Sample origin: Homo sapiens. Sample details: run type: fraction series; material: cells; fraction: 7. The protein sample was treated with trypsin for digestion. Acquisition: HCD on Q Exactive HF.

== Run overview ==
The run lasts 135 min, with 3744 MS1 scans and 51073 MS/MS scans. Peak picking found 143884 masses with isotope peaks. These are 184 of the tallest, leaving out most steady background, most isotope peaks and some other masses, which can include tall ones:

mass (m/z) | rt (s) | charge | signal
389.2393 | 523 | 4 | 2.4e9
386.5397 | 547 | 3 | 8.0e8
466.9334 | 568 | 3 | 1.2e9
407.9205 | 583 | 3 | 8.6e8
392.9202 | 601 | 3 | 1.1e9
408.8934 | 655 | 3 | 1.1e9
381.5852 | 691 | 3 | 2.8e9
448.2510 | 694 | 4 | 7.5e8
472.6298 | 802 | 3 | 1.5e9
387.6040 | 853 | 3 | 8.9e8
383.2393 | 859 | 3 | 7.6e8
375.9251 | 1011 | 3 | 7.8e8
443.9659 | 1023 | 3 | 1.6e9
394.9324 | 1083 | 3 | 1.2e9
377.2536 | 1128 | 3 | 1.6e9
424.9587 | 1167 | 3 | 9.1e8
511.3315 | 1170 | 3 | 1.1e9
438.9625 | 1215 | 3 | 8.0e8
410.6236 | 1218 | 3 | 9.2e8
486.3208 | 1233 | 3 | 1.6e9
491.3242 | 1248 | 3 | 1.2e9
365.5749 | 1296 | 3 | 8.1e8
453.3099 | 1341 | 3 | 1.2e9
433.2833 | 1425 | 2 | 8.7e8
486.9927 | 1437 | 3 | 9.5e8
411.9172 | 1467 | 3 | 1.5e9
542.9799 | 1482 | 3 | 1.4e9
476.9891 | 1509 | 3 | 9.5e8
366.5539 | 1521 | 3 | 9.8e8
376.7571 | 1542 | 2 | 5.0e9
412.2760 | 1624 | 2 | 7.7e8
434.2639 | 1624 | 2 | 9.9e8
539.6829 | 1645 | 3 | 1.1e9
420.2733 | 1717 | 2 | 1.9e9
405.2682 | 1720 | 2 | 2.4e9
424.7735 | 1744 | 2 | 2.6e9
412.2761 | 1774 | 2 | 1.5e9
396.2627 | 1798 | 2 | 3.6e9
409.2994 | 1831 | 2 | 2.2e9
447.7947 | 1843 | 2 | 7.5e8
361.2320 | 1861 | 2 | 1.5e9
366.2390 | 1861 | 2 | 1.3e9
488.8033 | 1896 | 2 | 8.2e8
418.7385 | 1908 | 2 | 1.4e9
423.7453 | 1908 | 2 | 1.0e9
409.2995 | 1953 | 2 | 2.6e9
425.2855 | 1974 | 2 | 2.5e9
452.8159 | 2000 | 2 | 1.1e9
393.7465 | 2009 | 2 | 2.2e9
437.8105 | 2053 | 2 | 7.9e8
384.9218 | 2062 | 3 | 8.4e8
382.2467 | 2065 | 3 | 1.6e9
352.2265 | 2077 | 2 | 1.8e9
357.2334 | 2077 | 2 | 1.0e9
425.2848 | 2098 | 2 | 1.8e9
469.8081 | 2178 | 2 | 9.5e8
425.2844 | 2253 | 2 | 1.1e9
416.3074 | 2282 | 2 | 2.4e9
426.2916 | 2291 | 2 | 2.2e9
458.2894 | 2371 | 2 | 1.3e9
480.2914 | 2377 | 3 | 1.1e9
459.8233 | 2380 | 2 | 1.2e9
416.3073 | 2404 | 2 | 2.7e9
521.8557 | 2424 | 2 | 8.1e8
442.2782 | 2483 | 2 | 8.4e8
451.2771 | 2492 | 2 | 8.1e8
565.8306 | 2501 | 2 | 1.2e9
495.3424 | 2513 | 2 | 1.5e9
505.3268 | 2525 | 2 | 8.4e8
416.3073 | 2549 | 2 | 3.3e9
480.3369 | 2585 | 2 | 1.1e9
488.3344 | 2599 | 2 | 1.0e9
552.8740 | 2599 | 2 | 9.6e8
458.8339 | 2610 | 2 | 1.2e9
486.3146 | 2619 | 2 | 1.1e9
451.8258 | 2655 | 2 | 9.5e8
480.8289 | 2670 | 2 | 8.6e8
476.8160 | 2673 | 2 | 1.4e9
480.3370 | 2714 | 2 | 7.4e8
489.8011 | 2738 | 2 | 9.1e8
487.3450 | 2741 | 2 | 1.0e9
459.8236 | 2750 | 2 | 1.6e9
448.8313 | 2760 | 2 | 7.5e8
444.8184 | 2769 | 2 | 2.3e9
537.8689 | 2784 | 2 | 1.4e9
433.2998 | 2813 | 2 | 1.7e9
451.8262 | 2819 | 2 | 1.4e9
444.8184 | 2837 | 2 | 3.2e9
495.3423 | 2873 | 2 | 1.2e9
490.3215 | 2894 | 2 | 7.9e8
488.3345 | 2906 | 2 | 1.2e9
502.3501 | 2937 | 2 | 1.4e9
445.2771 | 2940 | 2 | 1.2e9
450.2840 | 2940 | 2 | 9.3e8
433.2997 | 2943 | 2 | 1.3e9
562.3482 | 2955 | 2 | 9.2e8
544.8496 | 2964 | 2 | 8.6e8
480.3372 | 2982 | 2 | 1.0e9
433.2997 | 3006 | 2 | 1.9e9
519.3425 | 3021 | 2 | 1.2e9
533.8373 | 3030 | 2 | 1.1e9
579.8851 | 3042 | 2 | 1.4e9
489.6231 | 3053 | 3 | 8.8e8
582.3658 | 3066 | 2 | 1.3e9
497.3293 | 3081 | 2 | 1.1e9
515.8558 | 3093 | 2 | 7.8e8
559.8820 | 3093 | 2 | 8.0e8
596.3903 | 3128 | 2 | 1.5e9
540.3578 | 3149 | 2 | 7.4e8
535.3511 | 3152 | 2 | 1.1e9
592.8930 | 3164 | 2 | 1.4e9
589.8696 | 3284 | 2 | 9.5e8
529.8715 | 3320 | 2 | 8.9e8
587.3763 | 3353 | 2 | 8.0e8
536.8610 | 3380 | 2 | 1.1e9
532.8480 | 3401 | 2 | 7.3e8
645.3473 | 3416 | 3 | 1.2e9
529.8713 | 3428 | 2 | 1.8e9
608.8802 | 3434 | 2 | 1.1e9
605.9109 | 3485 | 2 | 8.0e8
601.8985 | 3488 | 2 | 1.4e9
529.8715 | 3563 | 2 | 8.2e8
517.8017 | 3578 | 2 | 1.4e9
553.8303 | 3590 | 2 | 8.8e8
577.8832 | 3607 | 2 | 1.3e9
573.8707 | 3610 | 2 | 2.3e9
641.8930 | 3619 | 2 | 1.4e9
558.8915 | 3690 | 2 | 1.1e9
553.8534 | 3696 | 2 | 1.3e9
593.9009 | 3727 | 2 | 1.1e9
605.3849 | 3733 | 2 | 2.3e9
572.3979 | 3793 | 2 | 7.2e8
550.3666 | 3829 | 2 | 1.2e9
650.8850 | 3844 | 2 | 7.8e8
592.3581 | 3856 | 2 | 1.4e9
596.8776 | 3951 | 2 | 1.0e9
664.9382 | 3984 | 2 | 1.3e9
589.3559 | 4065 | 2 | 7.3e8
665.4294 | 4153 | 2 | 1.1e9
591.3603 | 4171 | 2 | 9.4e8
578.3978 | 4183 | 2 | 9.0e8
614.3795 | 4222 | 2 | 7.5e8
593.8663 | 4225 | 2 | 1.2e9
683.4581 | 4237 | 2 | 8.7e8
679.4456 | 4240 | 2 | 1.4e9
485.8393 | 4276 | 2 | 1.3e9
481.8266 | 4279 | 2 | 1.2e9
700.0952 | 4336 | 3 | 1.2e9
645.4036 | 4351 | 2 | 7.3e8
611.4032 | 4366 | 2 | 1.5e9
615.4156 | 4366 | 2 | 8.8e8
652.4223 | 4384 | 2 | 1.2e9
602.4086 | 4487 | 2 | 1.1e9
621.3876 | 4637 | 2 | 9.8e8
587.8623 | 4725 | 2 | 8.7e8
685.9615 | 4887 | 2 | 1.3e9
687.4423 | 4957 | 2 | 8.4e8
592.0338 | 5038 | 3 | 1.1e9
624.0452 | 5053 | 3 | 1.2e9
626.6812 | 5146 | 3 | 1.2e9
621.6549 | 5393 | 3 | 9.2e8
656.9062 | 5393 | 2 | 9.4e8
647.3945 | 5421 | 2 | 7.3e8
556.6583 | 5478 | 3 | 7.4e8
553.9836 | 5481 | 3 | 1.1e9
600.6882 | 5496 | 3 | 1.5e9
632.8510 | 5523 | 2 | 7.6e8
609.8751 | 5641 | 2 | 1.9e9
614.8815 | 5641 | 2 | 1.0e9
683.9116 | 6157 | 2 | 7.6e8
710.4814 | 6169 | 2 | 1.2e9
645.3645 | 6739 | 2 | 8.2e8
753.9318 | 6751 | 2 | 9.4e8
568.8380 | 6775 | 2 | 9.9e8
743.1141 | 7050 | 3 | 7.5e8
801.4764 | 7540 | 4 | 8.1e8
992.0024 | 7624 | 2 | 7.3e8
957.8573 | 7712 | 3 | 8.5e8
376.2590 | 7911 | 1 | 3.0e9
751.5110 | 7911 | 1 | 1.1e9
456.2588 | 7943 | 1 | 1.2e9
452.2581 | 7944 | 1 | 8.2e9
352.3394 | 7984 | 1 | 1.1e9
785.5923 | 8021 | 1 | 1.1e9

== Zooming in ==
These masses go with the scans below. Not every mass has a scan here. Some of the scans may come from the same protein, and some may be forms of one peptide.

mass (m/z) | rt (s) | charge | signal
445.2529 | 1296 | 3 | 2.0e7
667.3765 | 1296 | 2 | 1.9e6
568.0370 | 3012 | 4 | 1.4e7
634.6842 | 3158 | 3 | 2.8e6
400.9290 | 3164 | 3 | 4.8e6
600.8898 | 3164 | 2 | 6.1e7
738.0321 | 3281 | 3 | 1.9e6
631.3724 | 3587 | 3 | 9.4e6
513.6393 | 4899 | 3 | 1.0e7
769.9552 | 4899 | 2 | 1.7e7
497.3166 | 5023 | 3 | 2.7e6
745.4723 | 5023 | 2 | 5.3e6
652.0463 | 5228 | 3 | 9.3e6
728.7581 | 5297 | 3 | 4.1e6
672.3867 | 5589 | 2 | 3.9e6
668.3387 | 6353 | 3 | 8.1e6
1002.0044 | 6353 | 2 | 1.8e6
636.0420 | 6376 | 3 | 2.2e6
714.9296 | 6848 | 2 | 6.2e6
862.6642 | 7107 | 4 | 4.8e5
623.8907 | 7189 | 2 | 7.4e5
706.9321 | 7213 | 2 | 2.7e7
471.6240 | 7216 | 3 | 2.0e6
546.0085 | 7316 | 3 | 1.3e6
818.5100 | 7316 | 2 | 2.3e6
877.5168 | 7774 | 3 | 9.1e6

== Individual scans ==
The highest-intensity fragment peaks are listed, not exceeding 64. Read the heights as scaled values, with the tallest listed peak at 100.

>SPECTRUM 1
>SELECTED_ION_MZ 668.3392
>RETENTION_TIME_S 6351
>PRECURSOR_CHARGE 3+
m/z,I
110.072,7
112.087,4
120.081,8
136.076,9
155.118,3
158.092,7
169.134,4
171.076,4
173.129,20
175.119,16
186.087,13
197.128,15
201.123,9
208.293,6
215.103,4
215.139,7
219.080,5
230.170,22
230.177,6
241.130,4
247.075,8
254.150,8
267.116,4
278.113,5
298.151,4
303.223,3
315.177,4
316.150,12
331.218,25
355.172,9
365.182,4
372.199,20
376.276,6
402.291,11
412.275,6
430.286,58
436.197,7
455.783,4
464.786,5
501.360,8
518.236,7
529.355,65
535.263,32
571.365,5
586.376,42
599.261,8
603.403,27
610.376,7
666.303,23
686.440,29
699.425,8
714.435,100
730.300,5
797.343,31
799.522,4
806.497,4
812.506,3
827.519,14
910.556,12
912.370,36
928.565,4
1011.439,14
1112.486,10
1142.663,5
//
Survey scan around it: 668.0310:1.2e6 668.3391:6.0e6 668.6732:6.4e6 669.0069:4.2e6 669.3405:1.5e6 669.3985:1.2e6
Match: (tmt)-TVVGQITVDMMYGGM(ox)R, confident
Source protein: Citrate synthase, mitochondrial (CS, O75390)
Matched peaks: 112.087 -> imm R-NH3 | 136.076 -> imm Y | 158.092 -> y1-NH3 | 173.129 -> int TV-CO | 175.119 -> y1 | 186.087 -> int GQ | 197.128 -> int IT-H2O | 201.123 -> int TV | 215.103 -> int VD | 215.139 -> int IT | 219.080 -> int DM-CO | 230.170 -> tag ion | 247.075 -> int DM | 278.113 -> int YGG | 303.223 -> a1 | 315.177 -> y3-CH4SO | 316.150 -> int TVD | 331.218 -> b1 | 372.199 -> y4-CH4SO | 402.291 -> a2 | 412.275 -> b2-H2O | 430.286 -> b2 | 436.197 -> y4 | 501.360 -> a3 | 529.355 -> b3 | 535.263 -> y5-CH4SO | 586.376 -> b4 | 599.261 -> y5 | 666.303 -> y6-CH4SO | 686.440 -> a5 | 714.435 -> b5 | 730.300 -> y6 | 797.343 -> y7-CH4SO | 799.522 -> a6 | 827.519 -> b6 | 910.556 -> b7-H2O | 912.370 -> y8-CH4SO | 928.565 -> b7 | 1011.439 -> y9-CH4SO | 1112.486 -> y10-CH4SO | 1142.663 -> b9

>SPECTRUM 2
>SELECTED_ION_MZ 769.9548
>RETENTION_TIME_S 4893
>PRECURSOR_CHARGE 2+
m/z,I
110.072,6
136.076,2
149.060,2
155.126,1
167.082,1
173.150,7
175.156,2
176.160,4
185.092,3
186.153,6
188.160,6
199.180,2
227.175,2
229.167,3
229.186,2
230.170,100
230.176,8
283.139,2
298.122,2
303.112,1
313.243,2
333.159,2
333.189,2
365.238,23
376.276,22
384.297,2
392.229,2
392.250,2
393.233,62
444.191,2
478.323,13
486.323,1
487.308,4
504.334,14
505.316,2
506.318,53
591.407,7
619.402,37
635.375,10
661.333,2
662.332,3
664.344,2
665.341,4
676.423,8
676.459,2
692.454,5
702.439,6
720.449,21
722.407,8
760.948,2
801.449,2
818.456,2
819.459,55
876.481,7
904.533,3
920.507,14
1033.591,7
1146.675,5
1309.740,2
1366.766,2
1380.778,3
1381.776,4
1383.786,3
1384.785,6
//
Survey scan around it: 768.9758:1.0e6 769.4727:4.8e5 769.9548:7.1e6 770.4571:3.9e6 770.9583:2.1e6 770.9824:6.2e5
Match: (tmt)-YLLTPSMQK(tmt), confident
Source protein: Proteasome assembly chaperone 2 (PSMG2, Q969U7)
Matched peaks: 136.076 -> imm Y | 167.082 -> int PS-H2O | 185.092 -> int PS | 199.180 -> int LL-CO | 227.175 -> int LL | 230.170 -> tag ion | 365.238 -> a1 | 376.276 -> y1 | 393.233 -> b1 | 444.191 -> int PSMQ | 478.323 -> a2 | 486.323 -> y2-H2O | 487.308 -> y2-NH3 | 504.334 -> y2 | 506.318 -> b2 | 591.407 -> a3 | 619.402 -> b3 | 635.375 -> y3 | 692.454 -> a4 | 702.439 -> b4-H2O | 720.449 -> b4 | 722.407 -> y4 | 760.948 -> precursor-H2O²⁺ | 801.449 -> y5-H2O | 819.459 -> y5 | 904.533 -> b6 | 920.507 -> y6 | 1033.591 -> y7 | 1146.675 -> y8

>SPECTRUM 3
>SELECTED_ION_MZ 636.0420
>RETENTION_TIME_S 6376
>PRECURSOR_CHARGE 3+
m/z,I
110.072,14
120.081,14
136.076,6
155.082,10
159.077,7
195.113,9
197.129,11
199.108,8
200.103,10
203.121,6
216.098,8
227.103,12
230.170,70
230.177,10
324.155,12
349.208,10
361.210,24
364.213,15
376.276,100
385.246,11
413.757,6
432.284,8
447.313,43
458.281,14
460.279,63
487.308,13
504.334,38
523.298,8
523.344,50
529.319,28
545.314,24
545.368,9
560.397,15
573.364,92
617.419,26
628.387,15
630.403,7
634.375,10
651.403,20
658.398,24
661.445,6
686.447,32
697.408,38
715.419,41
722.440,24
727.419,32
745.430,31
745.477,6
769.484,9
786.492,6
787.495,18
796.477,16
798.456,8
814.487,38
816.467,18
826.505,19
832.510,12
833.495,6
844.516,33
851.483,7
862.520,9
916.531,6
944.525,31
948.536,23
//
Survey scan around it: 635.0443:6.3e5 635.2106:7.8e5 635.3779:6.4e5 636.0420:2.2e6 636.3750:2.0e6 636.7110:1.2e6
Match: (tmt)-AIDVSVMVGGSTLAK(tmt), confident
Source protein: Guanine nucleotide exchange factor VAV2 (VAV2, P52735)
Matched peaks: 230.170 -> tag ion | 376.276 -> y1 | 447.313 -> y2 | 529.319 -> b3 | 560.397 -> y3 | 628.387 -> b4 | 661.445 -> y4 | 697.408 -> b5-H2O | 715.419 -> b5 | 786.492 -> a6 | 787.495 -> y6-H2O | 796.477 -> b6-H2O | 814.487 -> b6 | 844.516 -> y7-H2O | 862.520 -> y7

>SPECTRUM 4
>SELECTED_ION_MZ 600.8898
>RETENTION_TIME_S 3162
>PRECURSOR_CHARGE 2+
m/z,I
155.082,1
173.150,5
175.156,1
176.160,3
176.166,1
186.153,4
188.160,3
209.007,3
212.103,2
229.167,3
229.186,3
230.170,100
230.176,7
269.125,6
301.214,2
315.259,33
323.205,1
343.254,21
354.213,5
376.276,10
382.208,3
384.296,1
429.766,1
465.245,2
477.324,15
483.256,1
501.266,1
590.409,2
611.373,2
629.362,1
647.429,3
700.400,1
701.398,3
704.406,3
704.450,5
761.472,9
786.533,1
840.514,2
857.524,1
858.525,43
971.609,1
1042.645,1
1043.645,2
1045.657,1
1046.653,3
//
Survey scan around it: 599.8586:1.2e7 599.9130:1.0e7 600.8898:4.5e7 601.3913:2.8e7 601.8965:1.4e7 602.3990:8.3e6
Match: (tmt)-IPGGGITK(tmt), confident
Source protein: Proteasome assembly chaperone 2 (PSMG2, Q969U7)
Matched peaks: 155.082 -> int PG | 212.103 -> int PGG | 230.170 -> tag ion | 269.125 -> int PGGG | 315.259 -> a1 | 343.254 -> b1 | 376.276 -> y1 | 382.208 -> int PGGGI | 429.766 -> y7²⁺ | 477.324 -> y2 | 483.256 -> int PGGGIT | 590.409 -> y3 | 611.373 -> b5 | 647.429 -> y4 | 704.450 -> y5 | 761.472 -> y6 | 840.514 -> y7-H2O | 858.525 -> y7

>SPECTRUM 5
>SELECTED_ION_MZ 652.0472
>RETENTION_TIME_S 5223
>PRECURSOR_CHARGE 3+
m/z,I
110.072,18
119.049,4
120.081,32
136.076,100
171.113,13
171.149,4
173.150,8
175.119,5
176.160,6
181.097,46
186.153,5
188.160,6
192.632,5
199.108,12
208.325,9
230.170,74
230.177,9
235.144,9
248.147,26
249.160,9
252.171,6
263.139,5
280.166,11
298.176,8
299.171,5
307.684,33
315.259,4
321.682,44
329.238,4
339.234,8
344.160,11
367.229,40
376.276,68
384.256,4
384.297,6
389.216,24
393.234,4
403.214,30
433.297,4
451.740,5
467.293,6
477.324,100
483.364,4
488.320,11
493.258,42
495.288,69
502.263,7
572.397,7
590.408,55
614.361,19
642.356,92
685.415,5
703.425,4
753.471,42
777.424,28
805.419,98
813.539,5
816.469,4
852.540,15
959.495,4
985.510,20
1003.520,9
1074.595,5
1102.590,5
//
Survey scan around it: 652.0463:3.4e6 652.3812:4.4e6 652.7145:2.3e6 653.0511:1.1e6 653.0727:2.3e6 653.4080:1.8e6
Match: (tmt)-HQFYPTVVYLTK(tmt), confident
Source protein: E3 ubiquitin-protein ligase synoviolin (SYVN1, Q86TM6)
Matched peaks: 110.072 -> imm H | 120.081 -> imm F | 136.076 -> imm Y | 171.113 -> int PT-CO | 181.097 -> int PT-H2O | 199.108 -> int PT | 230.170 -> tag ion | 235.144 -> int VY-CO | 248.147 -> b2²⁺ | 263.139 -> int VY | 280.166 -> int PTV-H2O | 298.176 -> int PTV | 321.682 -> b3²⁺ | 339.234 -> a1 | 367.229 -> b1 | 376.276 -> y1 | 403.214 -> b4²⁺ | 451.740 -> b5²⁺ | 467.293 -> a2 | 477.324 -> y2 | 493.258 -> b6-H2O²⁺ | 495.288 -> b2 | 502.263 -> b6²⁺ | 572.397 -> y3-H2O | 590.408 -> y3 | 614.361 -> a3 | 642.356 -> b3 | 753.471 -> y4 | 777.424 -> a4 | 805.419 -> b4 | 852.540 -> y5 | 985.510 -> b6-H2O | 1003.520 -> b6 | 1074.595 -> a7 | 1102.590 -> b7

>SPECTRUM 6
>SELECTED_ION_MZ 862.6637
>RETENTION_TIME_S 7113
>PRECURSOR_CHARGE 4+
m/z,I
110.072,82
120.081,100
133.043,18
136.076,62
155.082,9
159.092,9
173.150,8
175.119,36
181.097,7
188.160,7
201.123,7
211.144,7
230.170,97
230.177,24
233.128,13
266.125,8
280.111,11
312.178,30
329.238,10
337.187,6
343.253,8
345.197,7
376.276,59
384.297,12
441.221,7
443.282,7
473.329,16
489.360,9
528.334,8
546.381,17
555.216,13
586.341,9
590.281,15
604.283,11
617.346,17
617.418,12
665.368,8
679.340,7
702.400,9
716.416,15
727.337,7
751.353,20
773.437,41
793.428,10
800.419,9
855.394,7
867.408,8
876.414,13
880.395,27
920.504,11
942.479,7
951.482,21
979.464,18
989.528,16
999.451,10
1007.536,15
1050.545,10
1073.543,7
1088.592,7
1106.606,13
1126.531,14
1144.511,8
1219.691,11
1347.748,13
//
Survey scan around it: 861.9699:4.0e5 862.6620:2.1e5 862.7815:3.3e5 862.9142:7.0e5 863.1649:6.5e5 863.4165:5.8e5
Match: (tmt)-VNSSVGFSVLQHTSNDPYC(cam)FVEFYEHR, confident
Source protein: Isoform 2 of Nucleolysin TIAR (TIAL1, Q01085-2)
Matched peaks: 110.072 -> imm H | 120.081 -> imm F | 133.043 -> imm C(cam) | 136.076 -> imm Y | 175.119 -> y1 | 230.170 -> tag ion | 266.125 -> int QH | 312.178 -> y2 | 329.238 -> b1 | 441.221 -> y3 | 443.282 -> b2 | 604.283 -> y4 | 617.346 -> b4 | 716.416 -> b5 | 751.353 -> y5 | 773.437 -> b6 | 793.428 -> b13²⁺ | 880.395 -> y6 | 920.504 -> b7 | 942.479 -> b16-H2O²⁺ | 951.482 -> b16²⁺ | 979.464 -> y7 | 989.528 -> b8-H2O | 1007.536 -> b8 | 1088.592 -> b9-H2O | 1106.606 -> b9 | 1126.531 -> y8 | 1219.691 -> b10 | 1347.748 -> b11

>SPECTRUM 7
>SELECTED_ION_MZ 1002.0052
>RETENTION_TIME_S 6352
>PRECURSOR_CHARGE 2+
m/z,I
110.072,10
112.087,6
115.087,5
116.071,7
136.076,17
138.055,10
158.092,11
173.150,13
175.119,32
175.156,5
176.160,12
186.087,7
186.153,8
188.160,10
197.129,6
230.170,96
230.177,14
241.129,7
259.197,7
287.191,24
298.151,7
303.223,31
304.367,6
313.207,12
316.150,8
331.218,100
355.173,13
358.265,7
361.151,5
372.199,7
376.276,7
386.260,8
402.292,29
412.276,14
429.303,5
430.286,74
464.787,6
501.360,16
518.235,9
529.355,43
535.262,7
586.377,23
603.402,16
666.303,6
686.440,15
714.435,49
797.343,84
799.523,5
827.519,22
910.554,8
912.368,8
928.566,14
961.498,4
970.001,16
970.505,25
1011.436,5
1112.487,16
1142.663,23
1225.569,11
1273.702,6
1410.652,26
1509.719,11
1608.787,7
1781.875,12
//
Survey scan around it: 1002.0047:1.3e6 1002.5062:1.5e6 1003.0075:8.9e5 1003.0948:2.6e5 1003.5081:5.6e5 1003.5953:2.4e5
Same neutral mass as scan 1, in a different charge state and at about the same time. A modification may sit on another residue here, which would move the fragments between the two sites. Shared peaks include scan 1's b2, b3, b4, b5, b6, b7, b9 and y1.
Match: (tmt)-TVVGQITVDMM(ox)YGGMR, likely or (tmt)-TVVGQITVDMMYGGM(ox)R, unlikely or (tmt)-TVVGQITVDM(ox)MYGGMR, unlikely
The site of the modification is ambiguous.
Source protein: Citrate synthase, mitochondrial (CS, O75390)
Matched peaks for the first candidate: 112.087 -> imm R-NH3 | 136.076 -> imm Y | 158.092 -> y1-NH3 | 175.119 -> y1 | 186.087 -> int GQ | 230.170 -> tag ion | 303.223 -> a1 | 316.150 -> int TVD | 331.218 -> b1 | 402.292 -> a2 | 412.276 -> b2-H2O | 430.286 -> b2 | 501.360 -> a3 | 529.355 -> b3 | 586.377 -> b4 | 666.303 -> y6-CH4SO | 686.440 -> a5 | 714.435 -> b5 | 797.343 -> y7-CH4SO | 799.523 -> a6 | 827.519 -> b6 | 910.554 -> b7-H2O | 912.368 -> y8-CH4SO | 928.566 -> b7 | 970.001 -> precursor-CH4SO²⁺ | 970.505 -> precursor-CH4SO²⁺ iso1 | 1011.436 -> y9-CH4SO | 1112.487 -> y10-CH4SO | 1142.663 -> b9 | 1225.569 -> y11-CH4SO | 1273.702 -> b10 | 1410.652 -> y13-CH4SO | 1509.719 -> y14-CH4SO | 1608.787 -> y15-CH4SO

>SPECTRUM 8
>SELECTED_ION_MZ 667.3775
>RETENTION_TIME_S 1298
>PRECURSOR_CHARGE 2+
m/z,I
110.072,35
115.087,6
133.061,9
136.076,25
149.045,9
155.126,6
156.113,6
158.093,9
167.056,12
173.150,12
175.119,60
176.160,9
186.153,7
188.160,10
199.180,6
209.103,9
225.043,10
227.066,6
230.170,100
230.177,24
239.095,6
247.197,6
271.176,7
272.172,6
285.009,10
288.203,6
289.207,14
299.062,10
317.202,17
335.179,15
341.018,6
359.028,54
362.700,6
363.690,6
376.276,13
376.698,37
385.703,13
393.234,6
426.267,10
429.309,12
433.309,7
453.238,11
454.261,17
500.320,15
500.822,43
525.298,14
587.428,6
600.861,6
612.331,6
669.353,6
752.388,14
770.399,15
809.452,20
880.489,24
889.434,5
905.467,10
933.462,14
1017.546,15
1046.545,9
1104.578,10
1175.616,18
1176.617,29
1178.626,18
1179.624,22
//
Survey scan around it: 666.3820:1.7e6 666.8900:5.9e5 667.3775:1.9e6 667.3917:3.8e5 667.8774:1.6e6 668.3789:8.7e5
Match: (tmt)-SHASGTYLIR, confident
Source protein: Guanine nucleotide exchange factor VAV2 (VAV2, P52735)
Matched peaks: 110.072 -> imm H | 136.076 -> imm Y | 158.093 -> y1-NH3 | 175.119 -> y1 | 209.103 -> int HA | 230.170 -> tag ion | 271.176 -> y2-NH3 | 288.203 -> y2 | 289.207 -> a1 | 317.202 -> b1 | 335.179 -> b5²⁺ | 376.698 -> b6-H2O²⁺ | 385.703 -> b6²⁺ | 426.267 -> a2 | 454.261 -> b2 | 525.298 -> b3 | 612.331 -> b4 | 669.353 -> b5 | 752.388 -> b6-H2O | 770.399 -> b6 | 809.452 -> y7 | 880.489 -> y8 | 905.467 -> a7 | 933.462 -> b7 | 1017.546 -> y9 | 1046.545 -> b8

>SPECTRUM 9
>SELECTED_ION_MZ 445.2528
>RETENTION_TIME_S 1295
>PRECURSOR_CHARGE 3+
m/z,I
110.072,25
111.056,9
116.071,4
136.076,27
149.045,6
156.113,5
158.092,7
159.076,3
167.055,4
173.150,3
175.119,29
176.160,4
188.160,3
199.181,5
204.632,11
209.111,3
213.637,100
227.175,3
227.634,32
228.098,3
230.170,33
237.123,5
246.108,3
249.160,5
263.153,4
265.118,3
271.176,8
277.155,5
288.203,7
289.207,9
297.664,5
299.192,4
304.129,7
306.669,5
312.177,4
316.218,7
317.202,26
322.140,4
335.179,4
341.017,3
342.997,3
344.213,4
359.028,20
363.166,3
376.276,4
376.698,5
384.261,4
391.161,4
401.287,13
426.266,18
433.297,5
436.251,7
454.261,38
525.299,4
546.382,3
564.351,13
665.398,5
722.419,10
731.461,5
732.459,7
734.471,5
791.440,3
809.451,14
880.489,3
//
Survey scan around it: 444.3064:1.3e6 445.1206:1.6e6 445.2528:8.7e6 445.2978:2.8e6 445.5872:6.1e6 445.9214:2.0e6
Same neutral mass as scan 8, in a different charge state and at about the same time. Shared peaks include scan 8's b1, b2, b3, b5²⁺, y1, y2, y7 and y8.
Match: (tmt)-SHASGTYLIR, confident
Source protein: Guanine nucleotide exchange factor VAV2 (VAV2, P52735)
Matched peaks: 110.072 -> imm H | 136.076 -> imm Y | 158.092 -> y1-NH3 | 159.076 -> int AS | 175.119 -> y1 | 199.181 -> int LI-CO | 227.175 -> int LI | 227.634 -> b2²⁺ | 228.098 -> int SGT-H2O | 230.170 -> tag ion | 237.123 -> int TY-CO | 246.108 -> int SGT | 249.160 -> int YL-CO | 263.153 -> b3²⁺ | 265.118 -> int TY | 271.176 -> y2-NH3 | 277.155 -> int YL | 288.203 -> y2 | 289.207 -> a1 | 297.664 -> b4-H2O²⁺ | 304.129 -> int GTY-H2O | 306.669 -> b4²⁺ | 317.202 -> b1 | 322.140 -> int GTY | 335.179 -> b5²⁺ | 376.698 -> b6-H2O²⁺ | 384.261 -> y3-NH3 | 401.287 -> y3 | 426.266 -> a2 | 436.251 -> b2-H2O | 454.261 -> b2 | 525.299 -> b3 | 564.351 -> y4 | 665.398 -> y5 | 722.419 -> y6 | 791.440 -> y7-H2O | 809.451 -> y7 | 880.489 -> y8

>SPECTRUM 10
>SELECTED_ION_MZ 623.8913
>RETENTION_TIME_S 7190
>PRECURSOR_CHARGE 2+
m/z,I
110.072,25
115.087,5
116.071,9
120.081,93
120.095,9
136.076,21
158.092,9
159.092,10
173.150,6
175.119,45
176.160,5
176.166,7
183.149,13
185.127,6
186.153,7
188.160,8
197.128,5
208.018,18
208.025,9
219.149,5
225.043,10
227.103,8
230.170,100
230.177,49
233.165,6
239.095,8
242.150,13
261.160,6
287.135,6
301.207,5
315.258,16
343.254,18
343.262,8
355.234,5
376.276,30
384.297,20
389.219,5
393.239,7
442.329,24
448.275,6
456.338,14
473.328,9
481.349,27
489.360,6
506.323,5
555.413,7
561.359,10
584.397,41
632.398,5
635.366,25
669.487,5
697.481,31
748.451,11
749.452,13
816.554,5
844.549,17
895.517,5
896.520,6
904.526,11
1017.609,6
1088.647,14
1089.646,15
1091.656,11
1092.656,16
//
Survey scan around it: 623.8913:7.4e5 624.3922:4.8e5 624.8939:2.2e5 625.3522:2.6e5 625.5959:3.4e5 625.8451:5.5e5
Match: (tmt)-LLQLFVER, confident
Source protein: Spatacsin (SPG11, Q96JI7)
Matched peaks: 120.081 -> imm F | 158.092 -> y1-NH3 | 175.119 -> y1 | 230.170 -> tag ion | 287.135 -> y2-NH3 | 315.258 -> a1 | 343.254 -> b1 | 355.234 -> int LQL | 389.219 -> int QLF | 456.338 -> b2 | 584.397 -> b3 | 669.487 -> a4 | 697.481 -> b4 | 816.554 -> a5 | 844.549 -> b5 | 904.526 -> y7

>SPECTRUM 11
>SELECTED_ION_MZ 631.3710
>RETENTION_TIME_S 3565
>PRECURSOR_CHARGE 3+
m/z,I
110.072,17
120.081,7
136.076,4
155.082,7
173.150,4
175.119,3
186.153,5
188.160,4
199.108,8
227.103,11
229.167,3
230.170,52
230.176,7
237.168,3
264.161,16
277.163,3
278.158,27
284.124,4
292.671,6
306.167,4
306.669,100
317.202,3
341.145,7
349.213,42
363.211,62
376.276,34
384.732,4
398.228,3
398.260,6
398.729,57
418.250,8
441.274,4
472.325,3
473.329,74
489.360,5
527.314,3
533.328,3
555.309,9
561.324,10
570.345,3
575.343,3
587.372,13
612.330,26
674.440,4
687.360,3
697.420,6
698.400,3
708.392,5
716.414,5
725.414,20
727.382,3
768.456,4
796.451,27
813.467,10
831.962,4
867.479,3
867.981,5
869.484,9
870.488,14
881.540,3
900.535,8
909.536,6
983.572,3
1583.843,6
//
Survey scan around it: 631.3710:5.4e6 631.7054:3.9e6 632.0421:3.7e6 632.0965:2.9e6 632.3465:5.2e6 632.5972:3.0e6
Match: (tmt)-STHGLAILGPENPK(tmt), confident
Source protein: Presequence protease, mitochondrial (PITRM1, Q5JRX3)
Matched peaks: 110.072 -> imm H | 155.082 -> int GP | 199.108 -> int PE-CO | 227.103 -> int PE | 230.170 -> tag ion | 237.168 -> y2²⁺ | 278.158 -> b3²⁺ | 284.124 -> int GPE | 306.669 -> b4²⁺ | 317.202 -> b1 | 341.145 -> int PEN | 363.211 -> b5²⁺ | 376.276 -> y1 | 398.228 -> y5-H2O²⁺ | 398.729 -> b6²⁺ | 418.250 -> b2 | 473.329 -> y2 | 527.314 -> a3 | 555.309 -> b3 | 570.345 -> y3-NH3 | 575.343 -> y9-H2O²⁺ | 587.372 -> y3 | 612.330 -> b4 | 697.420 -> a5 | 698.400 -> y4-H2O | 716.414 -> y4 | 725.414 -> b5 | 768.456 -> a6 | 796.451 -> b6 | 813.467 -> y5 | 870.488 -> y6 | 881.540 -> a7 | 909.536 -> b7 | 983.572 -> y7

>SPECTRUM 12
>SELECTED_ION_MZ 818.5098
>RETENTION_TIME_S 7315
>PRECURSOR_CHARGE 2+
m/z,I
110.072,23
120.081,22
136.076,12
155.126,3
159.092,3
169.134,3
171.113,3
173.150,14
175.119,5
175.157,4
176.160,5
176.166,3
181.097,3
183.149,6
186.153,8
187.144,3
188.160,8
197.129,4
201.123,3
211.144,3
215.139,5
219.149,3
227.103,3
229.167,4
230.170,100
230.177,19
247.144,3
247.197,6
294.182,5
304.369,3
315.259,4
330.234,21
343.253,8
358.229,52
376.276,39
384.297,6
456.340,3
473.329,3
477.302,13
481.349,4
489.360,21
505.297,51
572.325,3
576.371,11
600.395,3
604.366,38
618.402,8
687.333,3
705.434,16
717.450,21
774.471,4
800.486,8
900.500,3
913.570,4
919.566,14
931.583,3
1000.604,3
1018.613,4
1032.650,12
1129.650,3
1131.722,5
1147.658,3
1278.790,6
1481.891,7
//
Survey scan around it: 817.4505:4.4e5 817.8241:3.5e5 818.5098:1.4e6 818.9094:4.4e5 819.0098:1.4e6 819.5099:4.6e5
Match: (tmt)-QFVLTLSELK(tmt), confident
Source protein: DNA-directed RNA polymerase III subunit RPC5 (POLR3E, Q9NVU0)
Matched peaks: 120.081 -> imm F | 187.144 -> int LT-CO | 197.129 -> int LT-H2O | 201.123 -> int LS | 215.139 -> int LT | 219.149 -> int FV-CO | 230.170 -> tag ion | 247.144 -> int FV | 330.234 -> a1 | 358.229 -> b1 | 376.276 -> y1 | 477.302 -> a2 | 489.360 -> y2 | 505.297 -> b2 | 576.371 -> a3 | 600.395 -> y3-H2O | 604.366 -> b3 | 618.402 -> y3 | 705.434 -> y4 | 717.450 -> b4 | 800.486 -> b5-H2O | 913.570 -> b6-H2O | 919.566 -> y6 | 931.583 -> b6 | 1000.604 -> b7-H2O | 1018.613 -> b7 | 1032.650 -> y7 | 1129.650 -> b8-H2O | 1131.722 -> y8 | 1147.658 -> b8 | 1278.790 -> y9

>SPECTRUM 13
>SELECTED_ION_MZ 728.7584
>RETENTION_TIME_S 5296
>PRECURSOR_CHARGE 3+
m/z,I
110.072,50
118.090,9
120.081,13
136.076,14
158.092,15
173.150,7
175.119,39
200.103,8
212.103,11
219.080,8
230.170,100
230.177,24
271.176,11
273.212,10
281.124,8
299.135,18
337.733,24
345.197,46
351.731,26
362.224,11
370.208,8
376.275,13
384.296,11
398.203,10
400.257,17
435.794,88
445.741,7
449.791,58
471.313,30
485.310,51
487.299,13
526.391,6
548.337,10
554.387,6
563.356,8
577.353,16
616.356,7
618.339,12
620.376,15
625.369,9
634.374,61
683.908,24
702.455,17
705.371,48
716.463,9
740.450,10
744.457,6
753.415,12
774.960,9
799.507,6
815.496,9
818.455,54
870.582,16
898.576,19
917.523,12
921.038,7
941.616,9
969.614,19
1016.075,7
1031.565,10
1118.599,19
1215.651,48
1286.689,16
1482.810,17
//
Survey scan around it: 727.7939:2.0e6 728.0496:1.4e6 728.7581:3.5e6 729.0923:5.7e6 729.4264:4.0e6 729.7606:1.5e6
Match: (tmt)-DK(tmt)PVAPSNVLSMAQLR, confident
Source protein: DNA-directed RNA polymerase III subunit RPC5 (POLR3E, Q9NVU0)
Matched peaks: 158.092 -> y1-NH3 | 175.119 -> y1 | 200.103 -> int AQ | 219.080 -> int SM | 230.170 -> tag ion | 271.176 -> y2-NH3 | 281.124 -> int PSN-H2O | 299.135 -> int PSN | 345.197 -> b1 | 351.731 -> b2²⁺ | 398.203 -> int PSNV | 400.257 -> b3²⁺ | 449.791 -> b4²⁺ | 485.310 -> b5²⁺ | 487.299 -> y4 | 554.387 -> int K(tmt)PV | 577.353 -> b7²⁺ | 618.339 -> y5 | 625.369 -> b8-H2O²⁺ | 634.374 -> b8²⁺ | 683.908 -> b9²⁺ | 702.455 -> b2 | 705.371 -> y6 | 740.450 -> b10²⁺ | 774.960 -> b11-H2O²⁺ | 799.507 -> b3 | 818.455 -> y7 | 870.582 -> a4 | 898.576 -> b4 | 917.523 -> y8 | 941.616 -> a5 | 969.614 -> b5 | 1031.565 -> y9 | 1118.599 -> y10 | 1215.651 -> y11 | 1286.689 -> y12 | 1482.810 -> y14

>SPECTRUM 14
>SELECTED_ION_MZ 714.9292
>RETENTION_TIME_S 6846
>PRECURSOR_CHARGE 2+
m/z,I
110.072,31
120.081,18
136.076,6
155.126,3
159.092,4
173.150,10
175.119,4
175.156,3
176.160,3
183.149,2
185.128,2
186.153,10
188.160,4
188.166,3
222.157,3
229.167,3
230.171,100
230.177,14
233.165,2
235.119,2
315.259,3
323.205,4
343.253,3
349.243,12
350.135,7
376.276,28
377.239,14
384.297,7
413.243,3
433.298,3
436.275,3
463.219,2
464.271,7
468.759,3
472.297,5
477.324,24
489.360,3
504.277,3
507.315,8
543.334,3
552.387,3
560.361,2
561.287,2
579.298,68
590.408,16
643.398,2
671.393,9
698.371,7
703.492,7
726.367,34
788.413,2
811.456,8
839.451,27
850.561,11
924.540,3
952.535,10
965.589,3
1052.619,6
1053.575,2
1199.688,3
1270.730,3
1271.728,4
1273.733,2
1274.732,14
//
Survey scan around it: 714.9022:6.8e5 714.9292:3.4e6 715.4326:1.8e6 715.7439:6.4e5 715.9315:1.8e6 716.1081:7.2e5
Match: (tmt)-FSDFLLTK(tmt), confident
Source protein: 3'-5' RNA helicase YTHDC2 (YTHDC2, Q9H6S0)
Matched peaks: 120.081 -> imm F | 230.171 -> tag ion | 349.243 -> a1 | 350.135 -> int SDF | 376.276 -> y1 | 377.239 -> b1 | 436.275 -> a2 | 463.219 -> int SDFL | 464.271 -> b2 | 477.324 -> y2 | 561.287 -> b3-H2O | 579.298 -> b3 | 590.408 -> y3 | 698.371 -> a4 | 703.492 -> y4 | 726.367 -> b4 | 811.456 -> a5 | 839.451 -> b5 | 850.561 -> y5 | 924.540 -> a6 | 952.535 -> b6 | 965.589 -> y6 | 1052.619 -> y7 | 1053.575 -> b7

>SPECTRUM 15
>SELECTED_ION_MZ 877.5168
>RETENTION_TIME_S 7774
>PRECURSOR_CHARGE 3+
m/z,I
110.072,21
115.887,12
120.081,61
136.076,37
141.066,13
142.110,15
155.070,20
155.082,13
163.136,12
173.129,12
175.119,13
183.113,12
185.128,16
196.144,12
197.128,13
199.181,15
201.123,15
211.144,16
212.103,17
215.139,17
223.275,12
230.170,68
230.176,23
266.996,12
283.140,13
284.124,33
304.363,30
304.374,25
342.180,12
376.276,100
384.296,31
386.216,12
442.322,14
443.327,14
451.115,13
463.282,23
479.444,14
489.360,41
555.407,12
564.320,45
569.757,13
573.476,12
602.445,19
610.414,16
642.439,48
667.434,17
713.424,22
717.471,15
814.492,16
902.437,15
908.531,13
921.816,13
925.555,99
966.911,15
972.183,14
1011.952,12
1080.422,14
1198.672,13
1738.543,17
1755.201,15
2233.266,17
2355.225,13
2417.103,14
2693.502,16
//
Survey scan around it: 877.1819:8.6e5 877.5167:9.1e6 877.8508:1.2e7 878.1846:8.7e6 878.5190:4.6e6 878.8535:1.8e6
Match: (tmt)-LVLSPADMAAVFINLEDLIK(tmt), probable
Source protein: Guanine nucleotide exchange factor VAV2 (VAV2, P52735)
Matched peaks: 120.081 -> imm F | 230.170 -> tag ion | 284.124 -> int PAD | 376.276 -> y1 | 442.322 -> b2 | 489.360 -> y2 | 555.407 -> b3 | 602.445 -> y3 | 642.439 -> b4 | 717.471 -> y4 | 925.555 -> b7 | 1198.672 -> b10

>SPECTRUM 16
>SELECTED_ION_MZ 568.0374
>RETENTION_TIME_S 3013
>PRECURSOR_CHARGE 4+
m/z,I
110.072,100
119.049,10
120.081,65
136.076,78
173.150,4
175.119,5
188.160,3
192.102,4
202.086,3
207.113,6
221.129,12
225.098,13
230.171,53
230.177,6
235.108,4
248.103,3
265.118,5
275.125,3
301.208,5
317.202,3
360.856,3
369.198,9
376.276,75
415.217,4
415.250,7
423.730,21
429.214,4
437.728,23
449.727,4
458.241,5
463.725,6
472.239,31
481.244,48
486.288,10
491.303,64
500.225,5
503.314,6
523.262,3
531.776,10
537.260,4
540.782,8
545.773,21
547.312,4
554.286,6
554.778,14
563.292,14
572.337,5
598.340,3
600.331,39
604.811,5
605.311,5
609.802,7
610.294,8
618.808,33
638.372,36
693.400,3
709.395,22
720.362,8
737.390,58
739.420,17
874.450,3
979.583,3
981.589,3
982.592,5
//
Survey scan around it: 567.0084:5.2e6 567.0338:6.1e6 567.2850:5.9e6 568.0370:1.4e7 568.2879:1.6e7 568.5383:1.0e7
Match: (tmt)-ANANHHSFQMYTFDK(tmt), confident
Source protein: Guanine nucleotide exchange factor VAV2 (VAV2, P52735)
Matched peaks: 110.072 -> imm H | 120.081 -> imm F | 136.076 -> imm Y | 207.113 -> int SF-CO | 225.098 -> int HS | 230.171 -> tag ion | 235.108 -> int SF | 265.118 -> int YT | 275.125 -> int HH | 301.208 -> b1 | 369.198 -> b5²⁺ | 376.276 -> y1 | 415.250 -> b2 | 429.214 -> b6-NH3²⁺ | 437.728 -> b6²⁺ | 472.239 -> b7-H2O²⁺ | 481.244 -> b7²⁺ | 486.288 -> b3 | 491.303 -> y2 | 500.225 -> int HSFQ | 545.773 -> b8-H2O²⁺ | 554.778 -> b8²⁺ | 572.337 -> a4 | 600.331 -> b4 | 609.802 -> b9-H2O²⁺ | 610.294 -> b9-NH3²⁺ | 618.808 -> b9²⁺ | 638.372 -> y3 | 709.395 -> a5 | 720.362 -> b5-NH3 | 737.390 -> b5 | 739.420 -> y4 | 874.450 -> b6

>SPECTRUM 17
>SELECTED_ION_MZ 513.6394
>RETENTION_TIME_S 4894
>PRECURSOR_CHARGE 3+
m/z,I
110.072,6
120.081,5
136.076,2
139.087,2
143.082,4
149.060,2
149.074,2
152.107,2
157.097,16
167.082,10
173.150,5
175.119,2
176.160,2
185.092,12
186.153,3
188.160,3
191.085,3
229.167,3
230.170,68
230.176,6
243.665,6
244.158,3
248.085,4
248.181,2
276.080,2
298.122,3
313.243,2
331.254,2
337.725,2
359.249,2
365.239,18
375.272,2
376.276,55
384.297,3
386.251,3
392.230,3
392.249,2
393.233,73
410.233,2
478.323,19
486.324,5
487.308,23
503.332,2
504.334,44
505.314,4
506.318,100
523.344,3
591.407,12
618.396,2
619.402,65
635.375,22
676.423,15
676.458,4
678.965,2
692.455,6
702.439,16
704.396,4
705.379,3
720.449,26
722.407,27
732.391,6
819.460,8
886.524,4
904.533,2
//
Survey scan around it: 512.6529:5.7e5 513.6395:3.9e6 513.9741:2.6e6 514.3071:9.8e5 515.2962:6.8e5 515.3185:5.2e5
Same neutral mass as scan 2, in a different charge state and at about the same time. Shared peaks include that scan's b3, b4, b6, y1, y2, y3, y4 and y5.
Match: (tmt)-YLLTPSMQK(tmt), confident
Source protein: Proteasome assembly chaperone 2 (PSMG2, Q969U7)
Matched peaks: 136.076 -> imm Y | 157.097 -> int PS-CO | 167.082 -> int PS-H2O | 185.092 -> int PS | 230.170 -> tag ion | 244.158 -> y2-NH3²⁺ | 359.249 -> y1-NH3 | 365.239 -> a1 | 376.276 -> y1 | 393.233 -> b1 | 410.233 -> y5²⁺ | 478.323 -> a2 | 486.324 -> y2-H2O | 487.308 -> y2-NH3 | 504.334 -> y2 | 506.318 -> b2 | 591.407 -> a3 | 619.402 -> b3 | 635.375 -> y3 | 692.455 -> a4 | 702.439 -> b4-H2O | 704.396 -> y4-H2O | 705.379 -> y4-NH3 | 720.449 -> b4 | 722.407 -> y4 | 819.460 -> y5 | 886.524 -> b6-H2O | 904.533 -> b6

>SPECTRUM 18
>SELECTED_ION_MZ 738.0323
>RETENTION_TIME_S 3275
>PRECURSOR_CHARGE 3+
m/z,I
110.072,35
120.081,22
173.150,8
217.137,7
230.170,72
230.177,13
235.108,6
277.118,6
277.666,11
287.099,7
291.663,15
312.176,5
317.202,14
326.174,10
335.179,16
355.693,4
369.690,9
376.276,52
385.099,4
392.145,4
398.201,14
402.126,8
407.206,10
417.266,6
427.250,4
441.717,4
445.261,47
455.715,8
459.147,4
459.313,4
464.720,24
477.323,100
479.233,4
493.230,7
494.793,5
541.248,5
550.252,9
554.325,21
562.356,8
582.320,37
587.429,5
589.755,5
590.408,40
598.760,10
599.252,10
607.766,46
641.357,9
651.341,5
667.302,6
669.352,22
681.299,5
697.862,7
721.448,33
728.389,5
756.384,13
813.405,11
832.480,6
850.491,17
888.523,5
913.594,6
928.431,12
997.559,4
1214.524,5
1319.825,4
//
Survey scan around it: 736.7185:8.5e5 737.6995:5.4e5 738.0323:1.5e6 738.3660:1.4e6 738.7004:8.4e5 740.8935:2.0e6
Match: (tmt)-SQHSSGN(deam)GNDFEMITK(tmt) selected as M+1, probable
Source protein: Translocation protein SEC62 (SEC62, Q99442)
Matched peaks: 110.072 -> imm H | 120.081 -> imm F | 230.170 -> tag ion | 277.118 -> int FE | 287.099 -> int N(deam)GN | 291.663 -> b3²⁺ | 317.202 -> b1 | 326.174 -> b4-H2O²⁺ | 335.179 -> b4²⁺ | 369.690 -> b5-H2O²⁺ | 376.276 -> y1 | 392.145 -> int DFE | 398.201 -> b6-H2O²⁺ | 402.126 -> int N(deam)GND | 407.206 -> b6²⁺ | 417.266 -> a2 | 427.250 -> b2-H2O | 445.261 -> b2 | 455.715 -> b7-H2O²⁺ | 459.313 -> y2-H2O | 464.720 -> b7²⁺ | 477.323 -> y2 | 493.230 -> b8²⁺ | 541.248 -> b9-H2O²⁺ | 550.252 -> b9²⁺ | 554.325 -> a3 | 582.320 -> b3 | 590.408 -> y3 | 598.760 -> b10-H2O²⁺ | 599.252 -> b10-NH3²⁺ | 607.766 -> b10²⁺ | 641.357 -> a4 | 651.341 -> b4-H2O | 669.352 -> b4 | 681.299 -> b11²⁺ | 721.448 -> y4 | 728.389 -> a5 | 756.384 -> b5 | 813.405 -> b6 | 832.480 -> y5-H2O | 850.491 -> y5 | 928.431 -> b7 | 997.559 -> y6 | 1214.524 -> b10

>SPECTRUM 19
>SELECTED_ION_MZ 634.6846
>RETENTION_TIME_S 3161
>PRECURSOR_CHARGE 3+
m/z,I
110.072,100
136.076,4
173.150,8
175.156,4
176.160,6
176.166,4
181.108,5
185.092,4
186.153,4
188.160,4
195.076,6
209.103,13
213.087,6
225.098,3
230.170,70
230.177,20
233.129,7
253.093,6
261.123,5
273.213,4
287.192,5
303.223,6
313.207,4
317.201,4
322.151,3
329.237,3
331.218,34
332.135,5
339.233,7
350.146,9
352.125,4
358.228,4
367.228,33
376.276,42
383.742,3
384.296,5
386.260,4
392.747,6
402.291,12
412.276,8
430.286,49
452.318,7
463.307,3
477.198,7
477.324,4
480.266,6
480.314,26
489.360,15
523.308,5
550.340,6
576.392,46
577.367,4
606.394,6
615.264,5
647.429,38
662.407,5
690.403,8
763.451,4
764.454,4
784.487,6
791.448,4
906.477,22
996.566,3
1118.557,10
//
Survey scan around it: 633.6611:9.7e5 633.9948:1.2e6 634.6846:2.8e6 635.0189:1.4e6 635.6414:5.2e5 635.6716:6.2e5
Match: (tmt)-TVPYTDPDHASLK(tmt), confident
Source protein: Presequence protease, mitochondrial (PITRM1, Q5JRX3)
Matched peaks: 110.072 -> imm H | 136.076 -> imm Y | 181.108 -> int HA-CO | 185.092 -> int DP-CO | 209.103 -> int HA | 213.087 -> int DP | 225.098 -> int DH-CO | 230.170 -> tag ion | 233.129 -> int PY-CO | 253.093 -> int DH | 261.123 -> int PY | 303.223 -> a1 | 331.218 -> b1 | 350.146 -> int PDH | 376.276 -> y1 | 383.742 -> y5-H2O²⁺ | 392.747 -> y5²⁺ | 402.291 -> a2 | 412.276 -> b2-H2O | 430.286 -> b2 | 477.198 -> int PYTD | 489.360 -> y2 | 576.392 -> y3 | 647.429 -> y4 | 662.407 -> a4 | 690.403 -> b4 | 763.451 -> a5 | 784.487 -> y5 | 791.448 -> b5 | 906.477 -> b6 | 996.566 -> y7 | 1118.557 -> b8

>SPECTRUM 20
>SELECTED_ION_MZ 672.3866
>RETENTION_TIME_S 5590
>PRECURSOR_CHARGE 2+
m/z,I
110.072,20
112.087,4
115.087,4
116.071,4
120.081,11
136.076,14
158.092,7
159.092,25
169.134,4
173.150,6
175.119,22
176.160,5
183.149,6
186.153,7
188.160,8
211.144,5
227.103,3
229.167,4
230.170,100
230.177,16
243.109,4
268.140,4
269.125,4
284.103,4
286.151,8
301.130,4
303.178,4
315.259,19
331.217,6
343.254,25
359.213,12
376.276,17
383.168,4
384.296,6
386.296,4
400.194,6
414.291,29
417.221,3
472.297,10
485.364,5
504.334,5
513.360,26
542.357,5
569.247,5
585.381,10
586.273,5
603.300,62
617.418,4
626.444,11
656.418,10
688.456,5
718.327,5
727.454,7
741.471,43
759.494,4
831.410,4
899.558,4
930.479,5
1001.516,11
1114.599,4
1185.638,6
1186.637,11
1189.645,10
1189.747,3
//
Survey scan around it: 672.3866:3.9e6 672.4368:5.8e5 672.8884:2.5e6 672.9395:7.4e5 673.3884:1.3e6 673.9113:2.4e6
Match: (tmt)-LAVLDWNQR, confident
Source protein: Thialysine N-epsilon-acetyltransferase (SAT2, Q96F10)
Matched peaks: 112.087 -> imm R-NH3 | 158.092 -> y1-NH3 | 159.092 -> imm W | 175.119 -> y1 | 230.170 -> tag ion | 243.109 -> int NQ | 286.151 -> y2-NH3 | 301.130 -> int WN | 303.178 -> y2 | 315.259 -> a1 | 343.254 -> b1 | 386.296 -> a2 | 400.194 -> y3-NH3 | 414.291 -> b2 | 417.221 -> y3 | 485.364 -> a3 | 513.360 -> b3 | 586.273 -> y4-NH3 | 603.300 -> y4 | 626.444 -> b4 | 718.327 -> y5 | 741.471 -> b5 | 831.410 -> y6 | 930.479 -> y7 | 1001.516 -> y8

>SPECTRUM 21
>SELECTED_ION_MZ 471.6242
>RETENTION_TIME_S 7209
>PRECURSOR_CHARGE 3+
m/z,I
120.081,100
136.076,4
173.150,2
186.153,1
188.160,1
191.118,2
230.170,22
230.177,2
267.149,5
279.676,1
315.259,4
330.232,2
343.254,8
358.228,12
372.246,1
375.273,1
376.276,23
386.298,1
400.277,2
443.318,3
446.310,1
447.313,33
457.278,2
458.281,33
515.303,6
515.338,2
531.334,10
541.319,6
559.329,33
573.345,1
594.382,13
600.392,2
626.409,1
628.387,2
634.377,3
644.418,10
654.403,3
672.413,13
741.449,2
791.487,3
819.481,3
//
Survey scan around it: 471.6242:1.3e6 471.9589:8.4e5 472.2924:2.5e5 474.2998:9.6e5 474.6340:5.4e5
Match: (tmt)-LDTIFFAK(tmt), confident
Source protein: Ubiquitin carboxyl-terminal hydrolase isozyme L5 (UCHL5, Q9Y5K5)
Matched peaks: 120.081 -> imm F | 230.170 -> tag ion | 315.259 -> a1 | 343.254 -> b1 | 376.276 -> y1 | 447.313 -> y2 | 458.281 -> b2 | 531.334 -> a3 | 541.319 -> b3-H2O | 559.329 -> b3 | 594.382 -> y3 | 644.418 -> a4 | 654.403 -> b4-H2O | 672.413 -> b4 | 741.449 -> y4 | 791.487 -> a5 | 819.481 -> b5

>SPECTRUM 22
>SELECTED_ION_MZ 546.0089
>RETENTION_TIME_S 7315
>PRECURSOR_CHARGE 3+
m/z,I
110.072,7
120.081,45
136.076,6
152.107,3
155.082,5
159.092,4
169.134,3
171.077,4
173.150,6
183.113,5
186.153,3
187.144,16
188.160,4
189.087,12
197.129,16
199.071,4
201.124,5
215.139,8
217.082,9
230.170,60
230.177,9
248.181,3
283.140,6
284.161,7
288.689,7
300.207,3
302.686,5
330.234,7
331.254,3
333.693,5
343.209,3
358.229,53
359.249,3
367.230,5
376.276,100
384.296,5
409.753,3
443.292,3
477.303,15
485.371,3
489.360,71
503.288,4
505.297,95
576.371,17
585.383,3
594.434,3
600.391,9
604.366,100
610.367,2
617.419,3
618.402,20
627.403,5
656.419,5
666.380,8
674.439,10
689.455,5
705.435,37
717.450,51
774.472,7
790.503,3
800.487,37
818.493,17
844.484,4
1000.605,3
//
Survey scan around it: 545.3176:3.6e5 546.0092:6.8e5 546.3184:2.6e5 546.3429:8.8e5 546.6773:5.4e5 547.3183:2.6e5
The same neutral mass as scan 12, in a different charge state and at about the same time. The peaks in common include that scan's b1, b2, b3, b4, y1, y2, y3 and y4.
Match: (tmt)-QFVLTLSELK(tmt), confident
Source protein: DNA-directed RNA polymerase III subunit RPC5 (POLR3E, Q9NVU0)
Matched peaks: 120.081 -> imm F | 183.113 -> int LS-H2O | 187.144 -> int LT-CO | 189.087 -> int SE-CO | 197.129 -> int LT-H2O | 199.071 -> int SE-H2O | 201.124 -> int LS | 215.139 -> int LT | 217.082 -> int SE | 230.170 -> tag ion | 330.234 -> a1 | 358.229 -> b1 | 359.249 -> y1-NH3 | 376.276 -> y1 | 477.303 -> a2 | 489.360 -> y2 | 505.297 -> b2 | 576.371 -> a3 | 600.391 -> y3-H2O | 604.366 -> b3 | 618.402 -> y3 | 689.455 -> a4 | 705.435 -> y4 | 717.450 -> b4 | 790.503 -> a5 | 800.487 -> b5-H2O | 818.493 -> b5 | 1000.605 -> b7-H2O

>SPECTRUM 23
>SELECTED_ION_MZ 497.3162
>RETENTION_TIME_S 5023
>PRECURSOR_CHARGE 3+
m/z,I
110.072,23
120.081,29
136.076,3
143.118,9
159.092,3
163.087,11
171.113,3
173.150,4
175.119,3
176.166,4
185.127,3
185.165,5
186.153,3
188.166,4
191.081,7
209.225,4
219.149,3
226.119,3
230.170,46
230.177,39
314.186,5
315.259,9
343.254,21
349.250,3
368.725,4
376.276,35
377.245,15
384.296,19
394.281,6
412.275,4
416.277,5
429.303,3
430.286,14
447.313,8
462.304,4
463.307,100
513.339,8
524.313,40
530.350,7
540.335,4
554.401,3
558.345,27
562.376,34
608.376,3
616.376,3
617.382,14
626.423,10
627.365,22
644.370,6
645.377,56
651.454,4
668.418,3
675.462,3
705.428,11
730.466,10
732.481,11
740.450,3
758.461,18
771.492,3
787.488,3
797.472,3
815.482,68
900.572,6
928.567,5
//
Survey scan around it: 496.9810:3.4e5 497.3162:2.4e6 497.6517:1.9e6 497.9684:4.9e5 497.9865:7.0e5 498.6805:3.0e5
Match: (tmt)-LSQSLGLVSK(tmt), confident
Source protein: 3'-5' RNA helicase YTHDC2 (YTHDC2, Q9H6S0)
Matched peaks: 143.118 -> int LG-CO | 171.113 -> int LG | 230.170 -> tag ion | 315.259 -> a1 | 343.254 -> b1 | 376.276 -> y1 | 412.275 -> b2-H2O | 430.286 -> b2 | 463.307 -> y2 | 530.350 -> a3 | 540.335 -> b3-H2O | 558.345 -> b3 | 562.376 -> y3 | 617.382 -> a4 | 627.365 -> b4-H2O | 645.377 -> b4 | 675.462 -> y4 | 730.466 -> a5 | 732.481 -> y5 | 740.450 -> b5-H2O | 758.461 -> b5 | 787.488 -> a6 | 797.472 -> b6-H2O | 815.482 -> b6 | 900.572 -> a7 | 928.567 -> b7

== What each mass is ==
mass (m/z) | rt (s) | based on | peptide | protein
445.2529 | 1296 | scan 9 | (tmt)-SHASGTYLIR | VAV2
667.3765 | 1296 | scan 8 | (tmt)-SHASGTYLIR | VAV2
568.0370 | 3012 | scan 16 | (tmt)-ANANHHSFQMYTFDK(tmt) | VAV2
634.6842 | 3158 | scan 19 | (tmt)-TVPYTDPDHASLK(tmt) | PITRM1
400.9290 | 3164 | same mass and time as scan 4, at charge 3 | (tmt)-IPGGGITK(tmt) | PSMG2
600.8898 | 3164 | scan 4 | (tmt)-IPGGGITK(tmt) | PSMG2
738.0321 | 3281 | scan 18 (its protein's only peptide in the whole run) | (tmt)-SQHSSGN(deam)GNDFEMITK(tmt) selected as M+1 | SEC62 (rests on one peptide)
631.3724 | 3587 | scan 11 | (tmt)-STHGLAILGPENPK(tmt) | PITRM1
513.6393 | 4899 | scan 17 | (tmt)-YLLTPSMQK(tmt) | PSMG2
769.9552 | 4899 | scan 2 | (tmt)-YLLTPSMQK(tmt) | PSMG2
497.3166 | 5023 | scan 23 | (tmt)-LSQSLGLVSK(tmt) | YTHDC2
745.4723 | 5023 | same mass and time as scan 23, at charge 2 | (tmt)-LSQSLGLVSK(tmt) | YTHDC2
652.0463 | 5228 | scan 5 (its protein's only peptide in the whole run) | (tmt)-HQFYPTVVYLTK(tmt) | SYVN1 (rests on one peptide)
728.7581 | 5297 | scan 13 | (tmt)-DK(tmt)PVAPSNVLSMAQLR | POLR3E
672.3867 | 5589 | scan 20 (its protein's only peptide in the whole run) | (tmt)-LAVLDWNQR | SAT2 (rests on one peptide)
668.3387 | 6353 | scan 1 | (tmt)-TVVGQITVDMMYGGM(ox)R | CS
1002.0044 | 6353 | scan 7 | (tmt)-TVVGQITVDMM(ox)YGGMR (site uncertain) | CS
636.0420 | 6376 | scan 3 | (tmt)-AIDVSVMVGGSTLAK(tmt) | VAV2
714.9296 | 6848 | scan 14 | (tmt)-FSDFLLTK(tmt) | YTHDC2
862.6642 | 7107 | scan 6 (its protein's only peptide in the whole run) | (tmt)-VNSSVGFSVLQHTSNDPYC(cam)FVEFYEHR | TIAL1 (rests on one peptide)
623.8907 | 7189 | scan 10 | (tmt)-LLQLFVER | SPG11
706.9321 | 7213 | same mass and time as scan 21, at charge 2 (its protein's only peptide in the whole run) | (tmt)-LDTIFFAK(tmt) | UCHL5 (rests on one peptide)
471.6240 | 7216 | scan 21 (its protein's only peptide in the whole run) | (tmt)-LDTIFFAK(tmt) | UCHL5 (rests on one peptide)
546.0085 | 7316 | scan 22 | (tmt)-QFVLTLSELK(tmt) | POLR3E
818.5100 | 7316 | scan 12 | (tmt)-QFVLTLSELK(tmt) | POLR3E
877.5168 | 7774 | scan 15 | (tmt)-LVLSPADMAAVFINLEDLIK(tmt) | VAV2

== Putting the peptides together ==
- Scans 2, 4 and 17: 2 peptides of Proteasome assembly chaperone 2 (PSMG2, Q969U7). These scans cover residues 141-149 and 181-188 of its 264 residues.
- Scans 3, 8, 9, 15 and 16: 4 peptides of Guanine nucleotide exchange factor VAV2 (VAV2, P52735). These scans cover residues 230-249, 257-271, 519-533 and 689-698 of its 878 residues.
- Scans 11 and 19: 2 peptides of Presequence protease, mitochondrial (PITRM1, Q5JRX3). These scans cover residues 872-884 and 1014-1027 of its 1037 residues.
- Scans 12, 13 and 22: 2 peptides of DNA-directed RNA polymerase III subunit RPC5 (POLR3E, Q9NVU0). These scans cover residues 259-274 and 573-582 of its 708 residues.
- Scans 14 and 23: 2 peptides of 3'-5' RNA helicase YTHDC2 (YTHDC2, Q9H6S0). These scans cover residues 81-90 and 324-331 of its 1430 residues.